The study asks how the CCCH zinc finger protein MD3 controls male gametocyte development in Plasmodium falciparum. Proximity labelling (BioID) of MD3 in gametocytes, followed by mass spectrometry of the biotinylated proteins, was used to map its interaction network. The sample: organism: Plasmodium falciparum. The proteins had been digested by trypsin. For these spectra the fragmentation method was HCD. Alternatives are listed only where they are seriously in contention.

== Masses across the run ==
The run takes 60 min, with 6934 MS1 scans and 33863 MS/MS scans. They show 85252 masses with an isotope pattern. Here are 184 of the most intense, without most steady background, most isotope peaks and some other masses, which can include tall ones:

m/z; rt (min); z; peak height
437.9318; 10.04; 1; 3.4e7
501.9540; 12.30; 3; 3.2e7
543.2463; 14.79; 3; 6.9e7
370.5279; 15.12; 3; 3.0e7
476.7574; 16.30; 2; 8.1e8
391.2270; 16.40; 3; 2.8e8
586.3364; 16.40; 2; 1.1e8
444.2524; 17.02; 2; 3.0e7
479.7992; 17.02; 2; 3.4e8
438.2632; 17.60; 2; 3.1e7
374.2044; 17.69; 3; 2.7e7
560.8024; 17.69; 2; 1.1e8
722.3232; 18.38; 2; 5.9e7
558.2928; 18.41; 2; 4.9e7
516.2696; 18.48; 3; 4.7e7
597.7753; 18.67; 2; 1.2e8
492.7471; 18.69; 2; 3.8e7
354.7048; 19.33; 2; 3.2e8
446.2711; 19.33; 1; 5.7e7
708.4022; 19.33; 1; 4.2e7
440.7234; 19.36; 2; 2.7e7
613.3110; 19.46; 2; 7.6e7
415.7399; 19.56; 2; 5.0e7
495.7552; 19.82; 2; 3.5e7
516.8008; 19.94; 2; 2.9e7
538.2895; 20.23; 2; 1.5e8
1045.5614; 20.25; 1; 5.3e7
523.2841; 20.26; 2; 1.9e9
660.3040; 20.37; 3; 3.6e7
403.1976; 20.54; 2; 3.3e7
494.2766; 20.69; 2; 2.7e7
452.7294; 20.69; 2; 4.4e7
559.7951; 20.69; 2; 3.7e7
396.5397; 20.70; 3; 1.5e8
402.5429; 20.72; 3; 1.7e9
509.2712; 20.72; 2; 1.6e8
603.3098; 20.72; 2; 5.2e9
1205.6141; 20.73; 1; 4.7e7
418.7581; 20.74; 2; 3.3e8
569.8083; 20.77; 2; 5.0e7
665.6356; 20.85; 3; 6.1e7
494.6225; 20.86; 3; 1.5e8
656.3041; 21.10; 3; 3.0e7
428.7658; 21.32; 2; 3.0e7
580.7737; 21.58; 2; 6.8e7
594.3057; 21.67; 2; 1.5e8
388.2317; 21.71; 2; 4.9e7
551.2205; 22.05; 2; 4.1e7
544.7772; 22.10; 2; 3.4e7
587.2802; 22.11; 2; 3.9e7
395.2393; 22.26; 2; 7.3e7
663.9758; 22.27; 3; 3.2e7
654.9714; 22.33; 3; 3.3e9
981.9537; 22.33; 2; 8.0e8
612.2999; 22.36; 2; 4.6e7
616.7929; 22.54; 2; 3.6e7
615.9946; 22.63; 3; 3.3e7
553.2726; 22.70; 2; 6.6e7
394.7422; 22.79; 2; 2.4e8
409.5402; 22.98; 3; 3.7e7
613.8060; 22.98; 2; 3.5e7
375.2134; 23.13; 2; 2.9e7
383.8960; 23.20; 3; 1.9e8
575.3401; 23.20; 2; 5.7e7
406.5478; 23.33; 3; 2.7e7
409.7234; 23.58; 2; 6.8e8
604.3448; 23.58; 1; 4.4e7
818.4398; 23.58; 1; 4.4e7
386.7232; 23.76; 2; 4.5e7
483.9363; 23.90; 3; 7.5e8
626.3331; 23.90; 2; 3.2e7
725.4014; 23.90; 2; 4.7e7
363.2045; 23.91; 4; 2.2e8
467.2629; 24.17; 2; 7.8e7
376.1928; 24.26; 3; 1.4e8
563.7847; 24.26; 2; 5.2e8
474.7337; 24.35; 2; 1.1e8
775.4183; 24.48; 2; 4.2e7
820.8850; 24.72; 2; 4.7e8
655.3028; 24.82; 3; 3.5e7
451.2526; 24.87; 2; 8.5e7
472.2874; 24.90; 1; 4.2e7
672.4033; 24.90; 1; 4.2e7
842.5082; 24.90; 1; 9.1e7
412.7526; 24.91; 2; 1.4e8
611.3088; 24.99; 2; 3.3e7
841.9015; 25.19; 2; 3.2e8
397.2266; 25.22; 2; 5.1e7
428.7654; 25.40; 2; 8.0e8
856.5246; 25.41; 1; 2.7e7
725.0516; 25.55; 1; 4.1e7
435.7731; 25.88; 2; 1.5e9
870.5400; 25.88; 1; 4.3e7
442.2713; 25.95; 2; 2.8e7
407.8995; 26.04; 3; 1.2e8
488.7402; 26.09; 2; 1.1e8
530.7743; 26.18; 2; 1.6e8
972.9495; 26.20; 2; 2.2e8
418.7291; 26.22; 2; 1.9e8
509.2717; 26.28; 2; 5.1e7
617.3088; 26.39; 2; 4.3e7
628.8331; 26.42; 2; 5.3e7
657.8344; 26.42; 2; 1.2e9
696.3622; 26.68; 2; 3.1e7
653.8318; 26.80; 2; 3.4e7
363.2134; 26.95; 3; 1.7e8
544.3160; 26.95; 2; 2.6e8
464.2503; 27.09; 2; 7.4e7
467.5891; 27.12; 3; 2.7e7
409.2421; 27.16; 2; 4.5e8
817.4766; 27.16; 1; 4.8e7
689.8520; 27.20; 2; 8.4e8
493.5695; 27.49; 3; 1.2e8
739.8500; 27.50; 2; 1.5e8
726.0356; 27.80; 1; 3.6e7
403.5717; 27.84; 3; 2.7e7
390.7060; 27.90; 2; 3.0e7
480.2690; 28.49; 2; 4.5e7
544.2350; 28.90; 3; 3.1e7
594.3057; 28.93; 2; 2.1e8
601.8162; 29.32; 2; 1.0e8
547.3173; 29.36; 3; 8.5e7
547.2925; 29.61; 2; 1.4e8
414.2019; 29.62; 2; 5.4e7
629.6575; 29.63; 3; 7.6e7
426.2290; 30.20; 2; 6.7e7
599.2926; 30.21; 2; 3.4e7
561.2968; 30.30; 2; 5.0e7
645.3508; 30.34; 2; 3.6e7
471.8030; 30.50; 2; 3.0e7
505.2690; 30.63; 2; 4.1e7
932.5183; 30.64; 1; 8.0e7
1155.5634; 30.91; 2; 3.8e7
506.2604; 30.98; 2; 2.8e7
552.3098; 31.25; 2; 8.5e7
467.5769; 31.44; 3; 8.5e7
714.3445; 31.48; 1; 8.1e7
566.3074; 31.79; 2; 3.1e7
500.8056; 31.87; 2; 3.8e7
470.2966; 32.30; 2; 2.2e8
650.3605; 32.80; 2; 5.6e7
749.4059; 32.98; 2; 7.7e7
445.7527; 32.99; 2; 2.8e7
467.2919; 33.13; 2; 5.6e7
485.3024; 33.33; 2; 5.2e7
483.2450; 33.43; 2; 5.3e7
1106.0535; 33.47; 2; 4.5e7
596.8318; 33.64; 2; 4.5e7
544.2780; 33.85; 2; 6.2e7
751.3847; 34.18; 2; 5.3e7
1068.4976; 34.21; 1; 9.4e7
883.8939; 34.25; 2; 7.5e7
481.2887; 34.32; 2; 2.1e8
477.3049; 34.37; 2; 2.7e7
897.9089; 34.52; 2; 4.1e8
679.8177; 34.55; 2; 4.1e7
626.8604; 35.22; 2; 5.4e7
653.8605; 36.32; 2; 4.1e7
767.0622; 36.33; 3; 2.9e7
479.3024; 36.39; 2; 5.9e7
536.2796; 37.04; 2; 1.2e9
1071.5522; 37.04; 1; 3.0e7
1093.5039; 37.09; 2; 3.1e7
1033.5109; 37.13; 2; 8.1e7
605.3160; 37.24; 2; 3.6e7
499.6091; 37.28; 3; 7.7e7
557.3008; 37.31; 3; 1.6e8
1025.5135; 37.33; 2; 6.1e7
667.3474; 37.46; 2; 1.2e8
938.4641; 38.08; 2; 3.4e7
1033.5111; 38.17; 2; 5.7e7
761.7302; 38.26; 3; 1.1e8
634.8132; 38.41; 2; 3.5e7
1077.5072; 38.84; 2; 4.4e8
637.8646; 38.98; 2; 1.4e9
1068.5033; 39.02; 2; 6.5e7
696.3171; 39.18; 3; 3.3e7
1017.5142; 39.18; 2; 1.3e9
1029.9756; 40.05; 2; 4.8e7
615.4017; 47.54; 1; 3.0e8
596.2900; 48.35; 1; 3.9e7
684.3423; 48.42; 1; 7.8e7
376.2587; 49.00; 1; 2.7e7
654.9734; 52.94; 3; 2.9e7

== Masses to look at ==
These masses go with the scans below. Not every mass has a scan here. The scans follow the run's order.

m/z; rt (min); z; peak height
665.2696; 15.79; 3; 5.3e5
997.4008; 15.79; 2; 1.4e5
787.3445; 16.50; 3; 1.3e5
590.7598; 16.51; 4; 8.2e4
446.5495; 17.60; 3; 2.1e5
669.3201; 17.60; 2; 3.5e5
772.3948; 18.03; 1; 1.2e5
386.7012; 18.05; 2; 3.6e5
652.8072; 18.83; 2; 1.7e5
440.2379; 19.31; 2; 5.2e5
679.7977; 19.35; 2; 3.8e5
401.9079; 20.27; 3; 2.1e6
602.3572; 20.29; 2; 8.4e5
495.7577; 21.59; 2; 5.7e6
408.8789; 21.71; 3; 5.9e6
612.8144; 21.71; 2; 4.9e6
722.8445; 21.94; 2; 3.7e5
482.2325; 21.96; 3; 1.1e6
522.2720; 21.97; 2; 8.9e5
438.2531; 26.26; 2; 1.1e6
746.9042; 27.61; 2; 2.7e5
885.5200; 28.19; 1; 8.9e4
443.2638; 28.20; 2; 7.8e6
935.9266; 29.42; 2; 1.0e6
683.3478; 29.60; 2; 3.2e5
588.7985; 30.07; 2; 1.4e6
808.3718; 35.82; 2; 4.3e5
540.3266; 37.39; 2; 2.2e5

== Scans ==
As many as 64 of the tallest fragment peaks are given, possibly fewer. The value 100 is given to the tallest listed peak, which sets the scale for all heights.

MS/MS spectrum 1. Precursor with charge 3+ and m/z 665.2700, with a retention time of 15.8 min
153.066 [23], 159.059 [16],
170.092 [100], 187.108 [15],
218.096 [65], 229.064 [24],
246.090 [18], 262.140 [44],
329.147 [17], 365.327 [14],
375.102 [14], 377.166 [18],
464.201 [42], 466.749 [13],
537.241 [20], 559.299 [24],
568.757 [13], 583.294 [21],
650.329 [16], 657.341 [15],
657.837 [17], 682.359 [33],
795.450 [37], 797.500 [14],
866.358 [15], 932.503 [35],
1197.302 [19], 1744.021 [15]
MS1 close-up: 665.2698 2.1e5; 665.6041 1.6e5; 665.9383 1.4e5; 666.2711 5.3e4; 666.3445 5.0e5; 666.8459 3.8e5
Match: NMYENNGDNNHNISDDK [90%]
Peak identities: 218.10 (a2), 229.06 (b2-NH3), 246.09 (b2), 262.14 (y2), 377.17 (y3), 464.20 (y4), 866.36 (y15-NH3²⁺)

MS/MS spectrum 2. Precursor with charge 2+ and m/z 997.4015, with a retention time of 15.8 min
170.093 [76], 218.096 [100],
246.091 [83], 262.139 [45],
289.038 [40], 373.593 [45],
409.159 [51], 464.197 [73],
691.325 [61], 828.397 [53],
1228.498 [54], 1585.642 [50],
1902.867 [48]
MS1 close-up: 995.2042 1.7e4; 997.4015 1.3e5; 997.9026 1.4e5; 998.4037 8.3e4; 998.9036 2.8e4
Same neutral mass as scan 1, in a different charge state and at about the same time. Shared peaks include that scan's b2, y2 and y4.
Match: NMYENNGDNNHNISDDK [90%]
Peak identities: 218.10 (a2), 246.09 (b2), 262.14 (y2), 409.16 (b3), 464.20 (y4), 691.33 (y6), 1228.50 (y11), 1585.64 (y14)

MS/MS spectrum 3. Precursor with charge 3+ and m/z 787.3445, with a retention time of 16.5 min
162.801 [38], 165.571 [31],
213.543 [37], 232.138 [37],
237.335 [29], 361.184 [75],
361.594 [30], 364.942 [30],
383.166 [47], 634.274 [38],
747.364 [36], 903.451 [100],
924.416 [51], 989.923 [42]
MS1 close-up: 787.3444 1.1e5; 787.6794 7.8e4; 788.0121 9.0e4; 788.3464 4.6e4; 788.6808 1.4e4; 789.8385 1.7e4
Match: GTSHMDSSSNQTSHGVISADEGR [90%]
Peak identities: 232.14 (y2), 361.18 (y3), 383.17 (b4), 634.27 (y6), 747.36 (y7), 903.45 (y9)

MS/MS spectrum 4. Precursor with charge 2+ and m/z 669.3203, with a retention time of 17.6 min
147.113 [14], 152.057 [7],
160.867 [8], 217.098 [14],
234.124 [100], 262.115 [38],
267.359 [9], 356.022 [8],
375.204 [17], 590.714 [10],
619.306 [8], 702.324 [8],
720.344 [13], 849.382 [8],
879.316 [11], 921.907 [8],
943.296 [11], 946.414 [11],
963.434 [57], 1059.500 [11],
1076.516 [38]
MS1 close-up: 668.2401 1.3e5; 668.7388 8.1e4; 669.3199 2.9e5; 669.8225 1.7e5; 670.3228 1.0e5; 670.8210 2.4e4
Match: NFINETNKDDK [99%]
Peak identities: 147.11 (y1), 234.12 (a2), 262.12 (b2), 375.20 (b3), 619.31 (y5), 720.34 (y6), 849.38 (y7), 946.41 (y8-NH3), 963.43 (y8), 1059.50 (y9-NH3), 1076.52 (b9)

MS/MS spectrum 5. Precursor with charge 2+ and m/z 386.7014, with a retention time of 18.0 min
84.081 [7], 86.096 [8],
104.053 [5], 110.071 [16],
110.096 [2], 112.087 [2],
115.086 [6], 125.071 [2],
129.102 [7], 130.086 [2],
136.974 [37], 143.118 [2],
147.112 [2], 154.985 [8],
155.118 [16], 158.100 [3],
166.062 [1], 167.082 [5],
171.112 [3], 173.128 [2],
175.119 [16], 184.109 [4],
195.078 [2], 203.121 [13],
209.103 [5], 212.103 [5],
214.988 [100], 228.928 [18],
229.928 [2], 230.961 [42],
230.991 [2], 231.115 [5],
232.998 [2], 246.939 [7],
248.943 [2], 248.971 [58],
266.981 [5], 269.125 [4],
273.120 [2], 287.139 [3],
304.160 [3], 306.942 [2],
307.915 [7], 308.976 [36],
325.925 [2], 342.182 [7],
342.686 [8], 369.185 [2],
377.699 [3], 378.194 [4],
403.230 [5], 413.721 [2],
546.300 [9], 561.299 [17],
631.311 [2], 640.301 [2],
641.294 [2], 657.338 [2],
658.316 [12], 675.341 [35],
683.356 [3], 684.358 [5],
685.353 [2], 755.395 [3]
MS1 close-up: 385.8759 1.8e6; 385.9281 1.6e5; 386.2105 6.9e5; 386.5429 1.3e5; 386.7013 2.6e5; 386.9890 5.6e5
Match: PNGTVER [99%]
Peak identities: 112.09 (immonium R-NH3), 175.12 (y1), 184.11 (a2), 195.08 (b2-NH3), 212.10 (b2), 269.13 (b3), 304.16 (y2), 377.70 (p-H2O²⁺), 403.23 (y3), 561.30 (y5), 657.34 (y6-H2O), 658.32 (y6-NH3), 675.34 (y6)

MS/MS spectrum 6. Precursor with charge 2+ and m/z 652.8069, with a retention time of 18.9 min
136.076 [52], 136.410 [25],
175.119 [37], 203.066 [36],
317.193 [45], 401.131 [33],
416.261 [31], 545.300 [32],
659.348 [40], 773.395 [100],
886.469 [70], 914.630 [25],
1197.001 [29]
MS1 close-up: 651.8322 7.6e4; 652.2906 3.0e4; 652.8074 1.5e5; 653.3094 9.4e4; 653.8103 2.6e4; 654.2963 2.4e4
Match: SDSELNNEVAAR [99%]
Peak identities: 175.12 (y1), 203.07 (b2), 317.19 (y3), 401.13 (b4-H2O), 416.26 (y4), 545.30 (y5), 659.35 (y6), 773.40 (y7), 886.47 (y8)

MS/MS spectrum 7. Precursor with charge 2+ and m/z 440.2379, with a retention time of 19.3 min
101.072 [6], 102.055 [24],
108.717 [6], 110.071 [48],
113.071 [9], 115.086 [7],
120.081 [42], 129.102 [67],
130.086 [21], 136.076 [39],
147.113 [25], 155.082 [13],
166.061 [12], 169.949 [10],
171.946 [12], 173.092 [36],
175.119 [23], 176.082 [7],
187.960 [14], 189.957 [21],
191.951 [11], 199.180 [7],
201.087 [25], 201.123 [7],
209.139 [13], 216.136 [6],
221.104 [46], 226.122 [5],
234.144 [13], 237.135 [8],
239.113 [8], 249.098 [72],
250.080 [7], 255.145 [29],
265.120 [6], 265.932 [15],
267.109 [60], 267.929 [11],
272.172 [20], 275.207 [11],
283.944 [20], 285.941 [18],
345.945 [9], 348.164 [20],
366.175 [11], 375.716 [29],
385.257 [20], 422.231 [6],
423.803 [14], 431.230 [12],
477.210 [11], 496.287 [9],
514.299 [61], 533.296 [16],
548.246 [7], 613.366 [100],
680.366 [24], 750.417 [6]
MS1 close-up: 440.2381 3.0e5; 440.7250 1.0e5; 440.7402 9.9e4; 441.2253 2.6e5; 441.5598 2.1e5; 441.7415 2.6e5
Match: EHVELPR [99%]
Peak identities: 102.06 (a1), 110.07 (immonium H), 175.12 (y1), 209.14 (HV-CO internal), 237.14 (HV internal), 239.11 (a2), 249.10 (b2-H2O), 255.15 (y2-NH3), 267.11 (b2), 272.17 (y2), 348.16 (b3-H2O), 366.18 (b3), 375.72 (y6²⁺), 385.26 (y3), 431.23 (p-H2O²⁺), 477.21 (b4-H2O), 496.29 (y4-H2O), 514.30 (y4), 613.37 (y5)

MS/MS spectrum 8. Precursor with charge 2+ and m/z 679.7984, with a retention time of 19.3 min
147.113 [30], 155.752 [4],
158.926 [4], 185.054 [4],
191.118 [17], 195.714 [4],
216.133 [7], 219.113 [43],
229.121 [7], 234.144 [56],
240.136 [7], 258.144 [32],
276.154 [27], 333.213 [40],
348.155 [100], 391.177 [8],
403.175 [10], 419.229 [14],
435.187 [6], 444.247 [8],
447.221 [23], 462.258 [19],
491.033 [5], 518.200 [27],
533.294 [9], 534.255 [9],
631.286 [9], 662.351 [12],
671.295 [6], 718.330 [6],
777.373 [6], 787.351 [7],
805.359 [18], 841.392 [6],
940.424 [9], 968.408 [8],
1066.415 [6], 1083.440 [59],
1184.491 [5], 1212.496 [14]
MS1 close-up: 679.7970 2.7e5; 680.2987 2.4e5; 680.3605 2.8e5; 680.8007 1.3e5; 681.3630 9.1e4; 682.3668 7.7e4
Match: RMDDISSYDEK [99%]
Peak identities: 147.11 (y1), 258.14 (y2-H2O), 276.15 (y2), 391.18 (y3), 403.18 (b3), 518.20 (b4), 631.29 (b5), 671.30 (p-NH3²⁺), 718.33 (b6), 787.35 (b7-H2O), 805.36 (b7), 841.39 (y7), 940.42 (a8), 968.41 (b8), 1066.42 (b9-NH3), 1083.44 (b9), 1184.49 (y10-H2O), 1212.50 (b10)

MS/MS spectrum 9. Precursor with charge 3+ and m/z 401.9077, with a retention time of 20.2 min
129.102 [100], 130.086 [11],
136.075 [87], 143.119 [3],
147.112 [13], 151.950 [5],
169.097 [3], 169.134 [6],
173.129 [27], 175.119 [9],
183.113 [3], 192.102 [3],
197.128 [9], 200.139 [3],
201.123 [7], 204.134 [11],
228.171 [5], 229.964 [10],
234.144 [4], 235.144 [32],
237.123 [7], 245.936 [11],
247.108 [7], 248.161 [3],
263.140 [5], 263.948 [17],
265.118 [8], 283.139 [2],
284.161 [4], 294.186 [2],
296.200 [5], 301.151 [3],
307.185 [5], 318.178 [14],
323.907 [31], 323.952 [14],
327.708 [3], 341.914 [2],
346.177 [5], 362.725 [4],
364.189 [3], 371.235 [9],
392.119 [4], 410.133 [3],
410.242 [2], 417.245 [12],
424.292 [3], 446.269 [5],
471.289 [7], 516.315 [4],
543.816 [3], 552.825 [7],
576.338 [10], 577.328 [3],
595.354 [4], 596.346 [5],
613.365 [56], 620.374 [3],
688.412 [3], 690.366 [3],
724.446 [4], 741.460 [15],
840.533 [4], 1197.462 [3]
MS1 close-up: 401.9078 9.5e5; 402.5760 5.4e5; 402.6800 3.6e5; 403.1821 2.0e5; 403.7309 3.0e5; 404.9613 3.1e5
Match: VYTVKPVVNGK [99%]
Peak identities: 129.10 (y1-H2O), 130.09 (y1-NH3), 136.08 (immonium Y), 147.11 (y1), 169.13 (PV-CO internal), 173.13 (TV-CO internal), 183.11 (TV-H2O internal), 197.13 (PV internal), 201.12 (TV internal), 204.13 (y2), 228.17 (VK internal), 235.14 (a2), 237.12 (YT-CO internal), 247.11 (YT-H2O internal), 263.14 (b2), 265.12 (YT internal), 296.20 (PVV internal), 301.15 (y3-NH3), 307.19 (y6²⁺), 318.18 (y3), 346.18 (b3-H2O), 362.73 (y7-NH3²⁺), 364.19 (b3), 371.24 (y7²⁺), 410.24 (PVVN internal), 417.25 (y4), 424.29 (VKPV internal), 471.29 (y9²⁺), 516.32 (y5), 543.82 (y10-H2O²⁺), 552.83 (y10²⁺), 596.35 (y6-NH3), 613.37 (y6), 688.41 (b6), 724.45 (y7-NH3), 741.46 (y7), 840.53 (y8)

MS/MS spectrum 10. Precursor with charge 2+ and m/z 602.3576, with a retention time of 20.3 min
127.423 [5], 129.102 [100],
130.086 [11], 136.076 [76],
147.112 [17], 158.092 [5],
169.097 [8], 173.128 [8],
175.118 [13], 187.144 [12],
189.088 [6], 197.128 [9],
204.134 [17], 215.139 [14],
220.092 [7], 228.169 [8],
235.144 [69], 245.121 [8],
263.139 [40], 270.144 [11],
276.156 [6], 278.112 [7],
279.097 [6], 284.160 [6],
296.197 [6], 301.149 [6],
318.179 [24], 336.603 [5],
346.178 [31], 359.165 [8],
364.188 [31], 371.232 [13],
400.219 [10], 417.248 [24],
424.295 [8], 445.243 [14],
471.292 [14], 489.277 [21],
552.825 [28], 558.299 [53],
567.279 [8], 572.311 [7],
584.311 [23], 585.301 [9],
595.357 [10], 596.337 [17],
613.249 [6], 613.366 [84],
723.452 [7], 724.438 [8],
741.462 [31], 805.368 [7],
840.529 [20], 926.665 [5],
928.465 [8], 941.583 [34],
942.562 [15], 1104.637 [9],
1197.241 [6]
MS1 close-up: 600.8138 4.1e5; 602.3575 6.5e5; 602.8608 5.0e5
The same neutral mass as scan 9, at another charge and at about the same time. Shared peaks include that scan's y3, y4, y6, y7, y7²⁺, y8, y9²⁺ and y10²⁺.
Match: VYTVKPVVNGK [99%]
Peak identities: 129.10 (y1-H2O), 130.09 (y1-NH3), 136.08 (immonium Y), 147.11 (y1), 197.13 (PV internal), 204.13 (y2), 228.17 (VK internal), 235.14 (a2), 263.14 (b2), 296.20 (PVV internal), 301.15 (y3-NH3), 318.18 (y3), 346.18 (b3-H2O), 364.19 (b3), 371.23 (y7²⁺), 400.22 (y4-NH3), 417.25 (y4), 424.30 (VKPV internal), 445.24 (b4-H2O), 471.29 (y9²⁺), 552.83 (y10²⁺), 596.34 (y6-NH3), 613.37 (y6), 724.44 (y7-NH3), 741.46 (y7), 840.53 (y8), 941.58 (y9), 1104.64 (y10)

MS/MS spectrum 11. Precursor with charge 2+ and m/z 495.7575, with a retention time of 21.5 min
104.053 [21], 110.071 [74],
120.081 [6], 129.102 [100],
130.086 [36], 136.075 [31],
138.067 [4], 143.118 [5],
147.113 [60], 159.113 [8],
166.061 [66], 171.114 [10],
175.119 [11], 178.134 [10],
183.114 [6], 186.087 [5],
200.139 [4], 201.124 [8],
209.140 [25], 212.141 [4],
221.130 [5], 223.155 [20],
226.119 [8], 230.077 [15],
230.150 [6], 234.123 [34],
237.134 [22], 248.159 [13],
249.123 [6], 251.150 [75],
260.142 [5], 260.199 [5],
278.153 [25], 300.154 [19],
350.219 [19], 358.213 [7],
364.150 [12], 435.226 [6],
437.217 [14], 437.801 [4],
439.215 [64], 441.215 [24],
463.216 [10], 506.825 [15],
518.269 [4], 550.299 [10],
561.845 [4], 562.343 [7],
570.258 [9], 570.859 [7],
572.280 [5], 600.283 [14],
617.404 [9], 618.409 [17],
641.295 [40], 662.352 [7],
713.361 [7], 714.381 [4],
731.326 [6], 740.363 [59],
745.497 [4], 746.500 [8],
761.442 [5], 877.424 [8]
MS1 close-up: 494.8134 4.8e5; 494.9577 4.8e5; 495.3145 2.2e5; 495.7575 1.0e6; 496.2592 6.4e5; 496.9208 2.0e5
Match: IHVAEYMK [65%] / LHVAEYMK [30%]
The sequence fits with Ile and with Leu.
Peak identities for the first candidate: 104.05 (immonium M), 110.07 (immonium H), 129.10 (y1-H2O), 130.09 (y1-NH3), 136.08 (immonium Y), 143.12 (VA-CO internal), 147.11 (y1), 171.11 (VA internal), 209.14 (HV-CO internal), 223.16 (a2), 237.13 (HV internal), 251.15 (b2), 260.14 (y2-H2O), 278.15 (y2), 300.15 (VAE internal), 350.22 (b3), 364.15 (AEY internal), 437.22 (HVAE internal), 439.22 (y7²⁺), 441.22 (y3), 463.22 (VAEY internal), 550.30 (b5), 570.26 (y4), 641.30 (y5), 713.36 (b6), 740.36 (y6), 877.42 (y7)

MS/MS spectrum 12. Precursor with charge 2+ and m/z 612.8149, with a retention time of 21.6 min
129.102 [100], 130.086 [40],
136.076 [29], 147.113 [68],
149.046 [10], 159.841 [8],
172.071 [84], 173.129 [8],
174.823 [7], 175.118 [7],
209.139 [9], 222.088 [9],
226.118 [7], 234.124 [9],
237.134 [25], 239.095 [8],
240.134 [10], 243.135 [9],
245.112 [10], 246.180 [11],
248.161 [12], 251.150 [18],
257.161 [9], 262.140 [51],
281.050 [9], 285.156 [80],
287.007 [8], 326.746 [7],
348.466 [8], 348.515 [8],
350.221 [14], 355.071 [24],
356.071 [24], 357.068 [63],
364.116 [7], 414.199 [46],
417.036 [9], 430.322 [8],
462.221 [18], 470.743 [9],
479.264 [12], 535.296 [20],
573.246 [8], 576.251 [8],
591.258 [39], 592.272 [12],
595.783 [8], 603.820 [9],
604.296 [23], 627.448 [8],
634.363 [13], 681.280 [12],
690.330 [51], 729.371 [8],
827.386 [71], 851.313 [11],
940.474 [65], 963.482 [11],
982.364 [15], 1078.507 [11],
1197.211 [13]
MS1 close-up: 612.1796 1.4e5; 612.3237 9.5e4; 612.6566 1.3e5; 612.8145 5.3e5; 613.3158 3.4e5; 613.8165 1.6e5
Match: NGILHVEAEDK [99%]
Peak identities: 129.10 (y1-H2O), 130.09 (y1-NH3), 147.11 (y1), 172.07 (b2), 209.14 (HV-CO internal), 237.13 (HV internal), 245.11 (y2-NH3), 251.15 (LH internal), 257.16 (a3), 262.14 (y2), 285.16 (b3), 350.22 (LHV internal), 414.20 (y7²⁺), 462.22 (y4), 470.74 (y8²⁺), 479.26 (LHVE internal), 535.30 (b5), 573.25 (y5-H2O), 591.26 (y5), 603.82 (p-H2O²⁺), 604.30 (p-NH3²⁺), 634.36 (b6), 690.33 (y6), 827.39 (y7), 940.47 (y8), 963.48 (b9), 1078.51 (b10)

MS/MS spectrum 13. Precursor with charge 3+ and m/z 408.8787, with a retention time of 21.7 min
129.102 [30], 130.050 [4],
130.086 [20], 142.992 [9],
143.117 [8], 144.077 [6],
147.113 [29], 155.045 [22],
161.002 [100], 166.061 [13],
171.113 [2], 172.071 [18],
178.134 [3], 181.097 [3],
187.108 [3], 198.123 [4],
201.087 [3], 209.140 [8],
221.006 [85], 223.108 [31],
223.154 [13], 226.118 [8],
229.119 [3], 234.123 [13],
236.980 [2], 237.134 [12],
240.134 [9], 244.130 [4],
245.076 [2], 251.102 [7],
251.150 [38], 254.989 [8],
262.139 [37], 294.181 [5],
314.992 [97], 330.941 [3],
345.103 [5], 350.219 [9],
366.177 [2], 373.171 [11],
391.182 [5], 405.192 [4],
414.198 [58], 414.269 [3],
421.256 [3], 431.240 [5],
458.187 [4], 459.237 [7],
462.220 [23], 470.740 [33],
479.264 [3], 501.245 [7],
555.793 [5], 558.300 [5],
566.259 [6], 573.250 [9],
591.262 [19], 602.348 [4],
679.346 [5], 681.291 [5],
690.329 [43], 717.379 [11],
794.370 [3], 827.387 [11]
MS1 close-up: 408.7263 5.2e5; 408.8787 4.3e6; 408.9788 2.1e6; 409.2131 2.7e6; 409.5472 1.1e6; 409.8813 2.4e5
Same neutral mass as scan 12, at another charge and at about the same time. Recurring here: scan 12's y1, y2, y4, y5, y6, y7, y7²⁺ and y8²⁺.
Match: NGILHVEAEDK [99%]
Peak identities: 129.10 (y1-H2O), 130.09 (y1-NH3), 144.08 (a2), 147.11 (y1), 155.05 (b2-NH3), 172.07 (b2), 244.13 (y2-H2O), 262.14 (y2), 350.22 (LHV internal), 366.18 (HVE internal), 373.17 (y3-H2O), 391.18 (y3), 405.19 (y7-H2O²⁺), 414.20 (y7²⁺), 421.26 (GILH internal), 462.22 (y4), 470.74 (y8²⁺), 479.26 (LHVE internal), 555.79 (y10²⁺), 573.25 (y5-H2O), 591.26 (y5), 690.33 (y6), 827.39 (y7)

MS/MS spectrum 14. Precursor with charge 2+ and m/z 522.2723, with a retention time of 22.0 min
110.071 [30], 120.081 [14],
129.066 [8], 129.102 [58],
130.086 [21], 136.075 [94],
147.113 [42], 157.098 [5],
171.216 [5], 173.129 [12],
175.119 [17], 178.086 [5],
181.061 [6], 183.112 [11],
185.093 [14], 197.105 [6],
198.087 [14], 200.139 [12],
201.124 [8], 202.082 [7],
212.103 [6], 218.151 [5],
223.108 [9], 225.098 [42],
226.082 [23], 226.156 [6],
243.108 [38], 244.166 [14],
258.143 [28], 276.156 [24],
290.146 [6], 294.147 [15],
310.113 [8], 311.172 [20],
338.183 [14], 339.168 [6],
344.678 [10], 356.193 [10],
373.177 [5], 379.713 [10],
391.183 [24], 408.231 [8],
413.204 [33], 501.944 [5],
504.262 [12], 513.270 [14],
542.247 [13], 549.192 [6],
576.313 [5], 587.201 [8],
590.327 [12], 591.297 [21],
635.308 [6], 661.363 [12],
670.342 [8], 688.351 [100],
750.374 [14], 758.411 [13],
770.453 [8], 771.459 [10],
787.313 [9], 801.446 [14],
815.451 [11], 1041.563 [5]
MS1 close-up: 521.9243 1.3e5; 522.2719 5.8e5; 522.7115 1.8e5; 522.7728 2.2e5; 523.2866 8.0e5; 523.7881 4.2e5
Match: QNIPSIDEK [99%]
Peak identities: 129.10 (y1-H2O), 130.09 (y1-NH3), 147.11 (y1), 157.10 (PS-CO internal), 173.13 (SI-CO internal), 183.11 (SI-H2O internal), 185.09 (PS internal), 201.12 (SI internal), 225.10 (b2-H2O), 226.08 (b2-NH3), 243.11 (b2), 258.14 (y2-H2O), 276.16 (y2), 338.18 (b3-H2O), 339.17 (b3-NH3), 344.68 (y6²⁺), 356.19 (b3), 373.18 (y3-H2O), 391.18 (y3), 413.20 (PSID internal), 504.26 (y4), 513.27 (p-H2O²⁺), 542.25 (PSIDE internal), 591.30 (y5), 670.34 (y6-H2O), 688.35 (y6), 750.37 (b7-H2O), 801.45 (y7)

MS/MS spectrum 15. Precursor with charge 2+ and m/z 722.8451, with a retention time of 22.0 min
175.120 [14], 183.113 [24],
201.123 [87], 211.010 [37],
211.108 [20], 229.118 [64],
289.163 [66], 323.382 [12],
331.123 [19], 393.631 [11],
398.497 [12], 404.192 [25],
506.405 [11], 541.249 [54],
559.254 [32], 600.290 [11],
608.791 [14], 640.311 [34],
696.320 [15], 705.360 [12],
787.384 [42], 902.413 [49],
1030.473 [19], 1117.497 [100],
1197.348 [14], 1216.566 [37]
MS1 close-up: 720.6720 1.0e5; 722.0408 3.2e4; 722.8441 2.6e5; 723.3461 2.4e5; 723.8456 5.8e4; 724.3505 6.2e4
Match: EVVSQDFVHDNR [99%]
Peak identities: 175.12 (y1), 201.12 (a2), 211.11 (b2-H2O), 229.12 (b2), 289.16 (y2), 331.12 (SQD internal), 404.19 (y3), 541.25 (y4), 559.25 (y9²⁺), 608.79 (y10²⁺), 640.31 (y5), 787.38 (y6), 902.41 (y7), 1030.47 (y8), 1117.50 (y9), 1216.57 (y10)

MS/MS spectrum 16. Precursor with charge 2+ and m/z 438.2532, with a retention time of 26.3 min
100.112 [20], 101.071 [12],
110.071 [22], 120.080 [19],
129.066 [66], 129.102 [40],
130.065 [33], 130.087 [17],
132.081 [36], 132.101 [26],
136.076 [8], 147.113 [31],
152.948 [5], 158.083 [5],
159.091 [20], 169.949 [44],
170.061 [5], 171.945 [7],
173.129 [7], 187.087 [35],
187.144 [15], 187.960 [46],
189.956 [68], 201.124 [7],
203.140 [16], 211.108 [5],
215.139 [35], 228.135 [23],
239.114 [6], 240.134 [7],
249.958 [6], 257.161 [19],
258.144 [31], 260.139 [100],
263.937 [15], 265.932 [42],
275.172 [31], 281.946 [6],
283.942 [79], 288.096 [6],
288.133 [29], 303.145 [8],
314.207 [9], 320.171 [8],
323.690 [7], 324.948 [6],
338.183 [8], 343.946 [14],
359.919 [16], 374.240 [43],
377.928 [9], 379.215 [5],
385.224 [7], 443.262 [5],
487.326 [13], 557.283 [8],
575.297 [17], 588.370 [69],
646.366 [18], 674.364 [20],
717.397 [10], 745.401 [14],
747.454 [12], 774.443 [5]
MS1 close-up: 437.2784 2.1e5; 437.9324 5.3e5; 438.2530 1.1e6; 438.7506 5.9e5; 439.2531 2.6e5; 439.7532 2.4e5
Match: TWTIVQK [99%]
Peak identities: 101.07 (immonium Q), 129.10 (y1-H2O), 130.09 (y1-NH3), 147.11 (y1), 159.09 (immonium W), 257.16 (y2-H2O), 258.14 (y2-NH3), 260.14 (a2), 275.17 (y2), 288.13 (b2), 314.21 (TIV internal), 374.24 (y3), 379.22 (y6-NH3²⁺), 487.33 (y4), 588.37 (y5), 774.44 (y6)

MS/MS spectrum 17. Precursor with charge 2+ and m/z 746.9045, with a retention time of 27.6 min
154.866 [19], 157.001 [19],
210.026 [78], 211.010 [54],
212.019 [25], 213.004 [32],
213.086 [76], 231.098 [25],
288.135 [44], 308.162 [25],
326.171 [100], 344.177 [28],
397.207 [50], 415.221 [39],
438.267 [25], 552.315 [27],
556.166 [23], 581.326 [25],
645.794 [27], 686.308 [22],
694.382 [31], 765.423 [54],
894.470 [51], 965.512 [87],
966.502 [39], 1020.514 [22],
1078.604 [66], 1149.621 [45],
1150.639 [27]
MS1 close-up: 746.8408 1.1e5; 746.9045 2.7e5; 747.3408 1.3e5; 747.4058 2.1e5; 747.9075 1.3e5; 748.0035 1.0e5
Match: ETLALAEAAANKYK [99%]
Peak identities: 213.09 (b2-H2O), 231.10 (b2), 326.17 (b3-H2O), 344.18 (b3), 397.21 (b4-H2O), 415.22 (b4), 438.27 (y3), 552.32 (y4), 581.33 (b6-H2O), 694.38 (y6), 765.42 (y7), 894.47 (y8), 965.51 (y9), 1078.60 (y10), 1149.62 (y11)

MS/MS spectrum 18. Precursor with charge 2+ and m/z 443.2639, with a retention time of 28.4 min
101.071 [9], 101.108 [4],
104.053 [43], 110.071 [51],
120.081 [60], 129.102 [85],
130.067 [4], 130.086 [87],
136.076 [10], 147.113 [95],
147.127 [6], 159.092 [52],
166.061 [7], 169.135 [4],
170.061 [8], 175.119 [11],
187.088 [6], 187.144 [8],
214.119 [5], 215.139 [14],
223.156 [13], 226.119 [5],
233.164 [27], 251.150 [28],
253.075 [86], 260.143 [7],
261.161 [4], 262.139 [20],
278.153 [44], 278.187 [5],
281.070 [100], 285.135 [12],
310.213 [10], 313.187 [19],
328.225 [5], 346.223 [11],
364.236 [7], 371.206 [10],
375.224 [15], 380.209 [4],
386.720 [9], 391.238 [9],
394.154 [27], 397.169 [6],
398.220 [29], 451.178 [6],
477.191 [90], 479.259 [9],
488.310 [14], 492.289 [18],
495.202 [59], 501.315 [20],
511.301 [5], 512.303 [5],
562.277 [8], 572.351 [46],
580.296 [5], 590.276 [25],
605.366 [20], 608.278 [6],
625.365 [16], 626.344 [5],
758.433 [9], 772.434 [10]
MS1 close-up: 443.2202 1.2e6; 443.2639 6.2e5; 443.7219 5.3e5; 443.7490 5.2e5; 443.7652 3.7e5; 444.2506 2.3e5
Match: LFHLIDK [98%]
Peak identities: 101.11 (immonium K), 110.07 (immonium H), 120.08 (immonium F), 129.10 (y1-H2O), 130.09 (y1-NH3), 147.11 (y1), 233.16 (a2), 261.16 (b2), 262.14 (y2), 313.19 (y5²⁺), 364.24 (HLI internal), 375.22 (y3), 380.21 (b3-H2O), 386.72 (y6²⁺), 398.22 (b3), 479.26 (HLID internal), 488.31 (y4), 511.30 (b4), 625.37 (y5), 772.43 (y6)

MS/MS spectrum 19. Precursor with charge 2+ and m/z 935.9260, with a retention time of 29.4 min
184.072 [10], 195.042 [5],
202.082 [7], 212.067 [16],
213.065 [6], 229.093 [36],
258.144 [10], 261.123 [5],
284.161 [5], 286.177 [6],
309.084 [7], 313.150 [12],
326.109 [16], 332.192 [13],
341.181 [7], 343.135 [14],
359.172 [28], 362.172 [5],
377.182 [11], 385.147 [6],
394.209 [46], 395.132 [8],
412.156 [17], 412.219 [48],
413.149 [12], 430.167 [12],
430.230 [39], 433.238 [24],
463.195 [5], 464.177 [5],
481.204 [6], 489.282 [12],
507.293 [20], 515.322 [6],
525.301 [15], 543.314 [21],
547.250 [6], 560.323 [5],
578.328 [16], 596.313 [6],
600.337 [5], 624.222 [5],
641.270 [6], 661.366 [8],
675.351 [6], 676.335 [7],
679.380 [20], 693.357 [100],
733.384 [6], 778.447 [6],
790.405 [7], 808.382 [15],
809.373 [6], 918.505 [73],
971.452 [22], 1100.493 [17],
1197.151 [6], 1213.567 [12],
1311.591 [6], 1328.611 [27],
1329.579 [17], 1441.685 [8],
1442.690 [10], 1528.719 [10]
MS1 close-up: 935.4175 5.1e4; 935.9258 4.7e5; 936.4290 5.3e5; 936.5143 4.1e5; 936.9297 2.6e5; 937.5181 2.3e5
Match: NNNSIDLEYDPYTGQK [99%]
Peak identities: 184.07 (NS-H2O internal), 202.08 (NS internal), 212.07 (b2-NH3), 229.09 (b2), 258.14 (y2-NH3), 261.12 (PY internal), 326.11 (b3-NH3), 332.19 (y3), 343.14 (b3), 362.17 (PYT internal), 412.16 (b4-H2O), 413.15 (b4-NH3), 430.17 (b4), 433.24 (y4), 547.25 (PYTGQ internal), 596.31 (y5), 675.35 (y6-H2O), 676.34 (y6-NH3), 693.36 (y6), 808.38 (y7), 971.45 (y8), 1100.49 (y9), 1213.57 (y10), 1311.59 (y11-NH3), 1328.61 (y11), 1441.69 (y12), 1442.69 (y12 M+1), 1528.72 (y13)

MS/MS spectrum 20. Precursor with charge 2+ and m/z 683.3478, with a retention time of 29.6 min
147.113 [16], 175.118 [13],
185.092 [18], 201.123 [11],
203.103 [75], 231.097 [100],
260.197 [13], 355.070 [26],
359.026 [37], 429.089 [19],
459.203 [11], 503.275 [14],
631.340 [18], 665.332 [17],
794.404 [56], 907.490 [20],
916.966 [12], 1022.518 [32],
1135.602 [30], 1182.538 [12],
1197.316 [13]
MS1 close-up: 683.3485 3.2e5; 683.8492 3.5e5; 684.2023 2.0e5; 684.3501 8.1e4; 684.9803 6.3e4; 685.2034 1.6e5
Match: TELDIYQNEIK [99%]
Peak identities: 147.11 (y1), 203.10 (a2), 231.10 (b2), 260.20 (y2), 459.20 (b4), 631.34 (y5), 794.40 (y6), 907.49 (y7), 1022.52 (y8), 1135.60 (y9)

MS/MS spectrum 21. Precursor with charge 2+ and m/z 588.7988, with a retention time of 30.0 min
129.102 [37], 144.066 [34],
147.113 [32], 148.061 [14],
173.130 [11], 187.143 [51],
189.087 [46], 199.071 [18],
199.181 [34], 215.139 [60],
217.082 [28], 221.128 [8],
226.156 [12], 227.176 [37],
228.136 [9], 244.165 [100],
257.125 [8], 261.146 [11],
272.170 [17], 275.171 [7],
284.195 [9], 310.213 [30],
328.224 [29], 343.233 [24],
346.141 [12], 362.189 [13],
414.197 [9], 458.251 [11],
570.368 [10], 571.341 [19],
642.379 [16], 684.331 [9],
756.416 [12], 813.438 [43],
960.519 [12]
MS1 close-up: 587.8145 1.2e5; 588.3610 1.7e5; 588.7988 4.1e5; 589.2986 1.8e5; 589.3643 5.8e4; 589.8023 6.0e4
Match: DTFGNALDVPK [99%]
Peak identities: 129.10 (y1-H2O), 147.11 (y1), 189.09 (a2), 199.07 (b2-H2O), 217.08 (b2), 226.16 (y2-H2O), 244.17 (y2), 343.23 (y3), 346.14 (b3-H2O), 414.20 (NALD internal), 571.34 (y5), 642.38 (y6), 756.42 (y7), 813.44 (y8), 960.52 (y9)

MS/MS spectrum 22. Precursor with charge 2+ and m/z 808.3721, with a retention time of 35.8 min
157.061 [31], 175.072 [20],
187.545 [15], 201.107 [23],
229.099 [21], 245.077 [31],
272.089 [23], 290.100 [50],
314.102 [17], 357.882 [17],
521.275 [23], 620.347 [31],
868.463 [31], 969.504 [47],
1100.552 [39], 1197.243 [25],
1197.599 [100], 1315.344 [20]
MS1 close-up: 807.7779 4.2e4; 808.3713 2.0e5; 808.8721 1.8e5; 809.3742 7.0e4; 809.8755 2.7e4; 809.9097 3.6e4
Match: SSDEPMTTFVTC[Carbamidomethyl]LK [99%]
Peak identities: 157.06 (b2-H2O), 175.07 (b2), 201.11 (PM-CO internal), 229.10 (PM internal), 245.08 (DE internal), 272.09 (b3-H2O), 290.10 (b3), 521.28 (y4), 620.35 (y5), 868.46 (y7), 969.50 (y8), 1100.55 (y9), 1197.60 (y10)

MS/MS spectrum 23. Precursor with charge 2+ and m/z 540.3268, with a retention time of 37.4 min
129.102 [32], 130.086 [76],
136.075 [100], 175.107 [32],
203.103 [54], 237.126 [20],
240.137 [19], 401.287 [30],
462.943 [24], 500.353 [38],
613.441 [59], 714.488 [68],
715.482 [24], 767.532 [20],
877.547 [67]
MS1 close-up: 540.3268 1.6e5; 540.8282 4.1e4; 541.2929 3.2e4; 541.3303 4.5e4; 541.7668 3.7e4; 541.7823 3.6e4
Match: TTYTLVLLR [99%]
Peak identities: 136.08 (immonium Y), 175.11 (a2), 203.10 (b2), 401.29 (y3), 500.35 (y4), 613.44 (y5), 714.49 (y6), 877.55 (y7)

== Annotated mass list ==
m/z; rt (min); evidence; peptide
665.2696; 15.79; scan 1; NMYENNGDNNHNISDDK
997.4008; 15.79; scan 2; NMYENNGDNNHNISDDK
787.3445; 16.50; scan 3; GTSHMDSSSNQTSHGVISADEGR
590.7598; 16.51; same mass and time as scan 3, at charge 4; GTSHMDSSSNQTSHGVISADEGR
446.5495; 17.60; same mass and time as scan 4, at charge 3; NFINETNKDDK
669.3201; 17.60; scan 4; NFINETNKDDK
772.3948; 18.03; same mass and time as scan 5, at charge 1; PNGTVER
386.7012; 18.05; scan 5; PNGTVER
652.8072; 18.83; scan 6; SDSELNNEVAAR
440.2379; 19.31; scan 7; EHVELPR
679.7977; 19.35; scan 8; RMDDISSYDEK
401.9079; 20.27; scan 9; VYTVKPVVNGK
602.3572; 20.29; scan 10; VYTVKPVVNGK
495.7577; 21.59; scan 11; IHVAEYMK (I or L uncertain)
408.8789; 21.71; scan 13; NGILHVEAEDK
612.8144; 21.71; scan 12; NGILHVEAEDK
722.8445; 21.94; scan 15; EVVSQDFVHDNR
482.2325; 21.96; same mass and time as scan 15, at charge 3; EVVSQDFVHDNR
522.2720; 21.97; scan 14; QNIPSIDEK
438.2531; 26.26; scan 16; TWTIVQK
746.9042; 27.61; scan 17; ETLALAEAAANKYK
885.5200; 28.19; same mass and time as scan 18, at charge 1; LFHLIDK
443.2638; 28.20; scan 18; LFHLIDK
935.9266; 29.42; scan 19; NNNSIDLEYDPYTGQK
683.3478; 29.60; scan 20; TELDIYQNEIK
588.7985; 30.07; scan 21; DTFGNALDVPK
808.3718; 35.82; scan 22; SSDEPMTTFVTC[Carbamidomethyl]LK
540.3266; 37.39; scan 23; TTYTLVLLR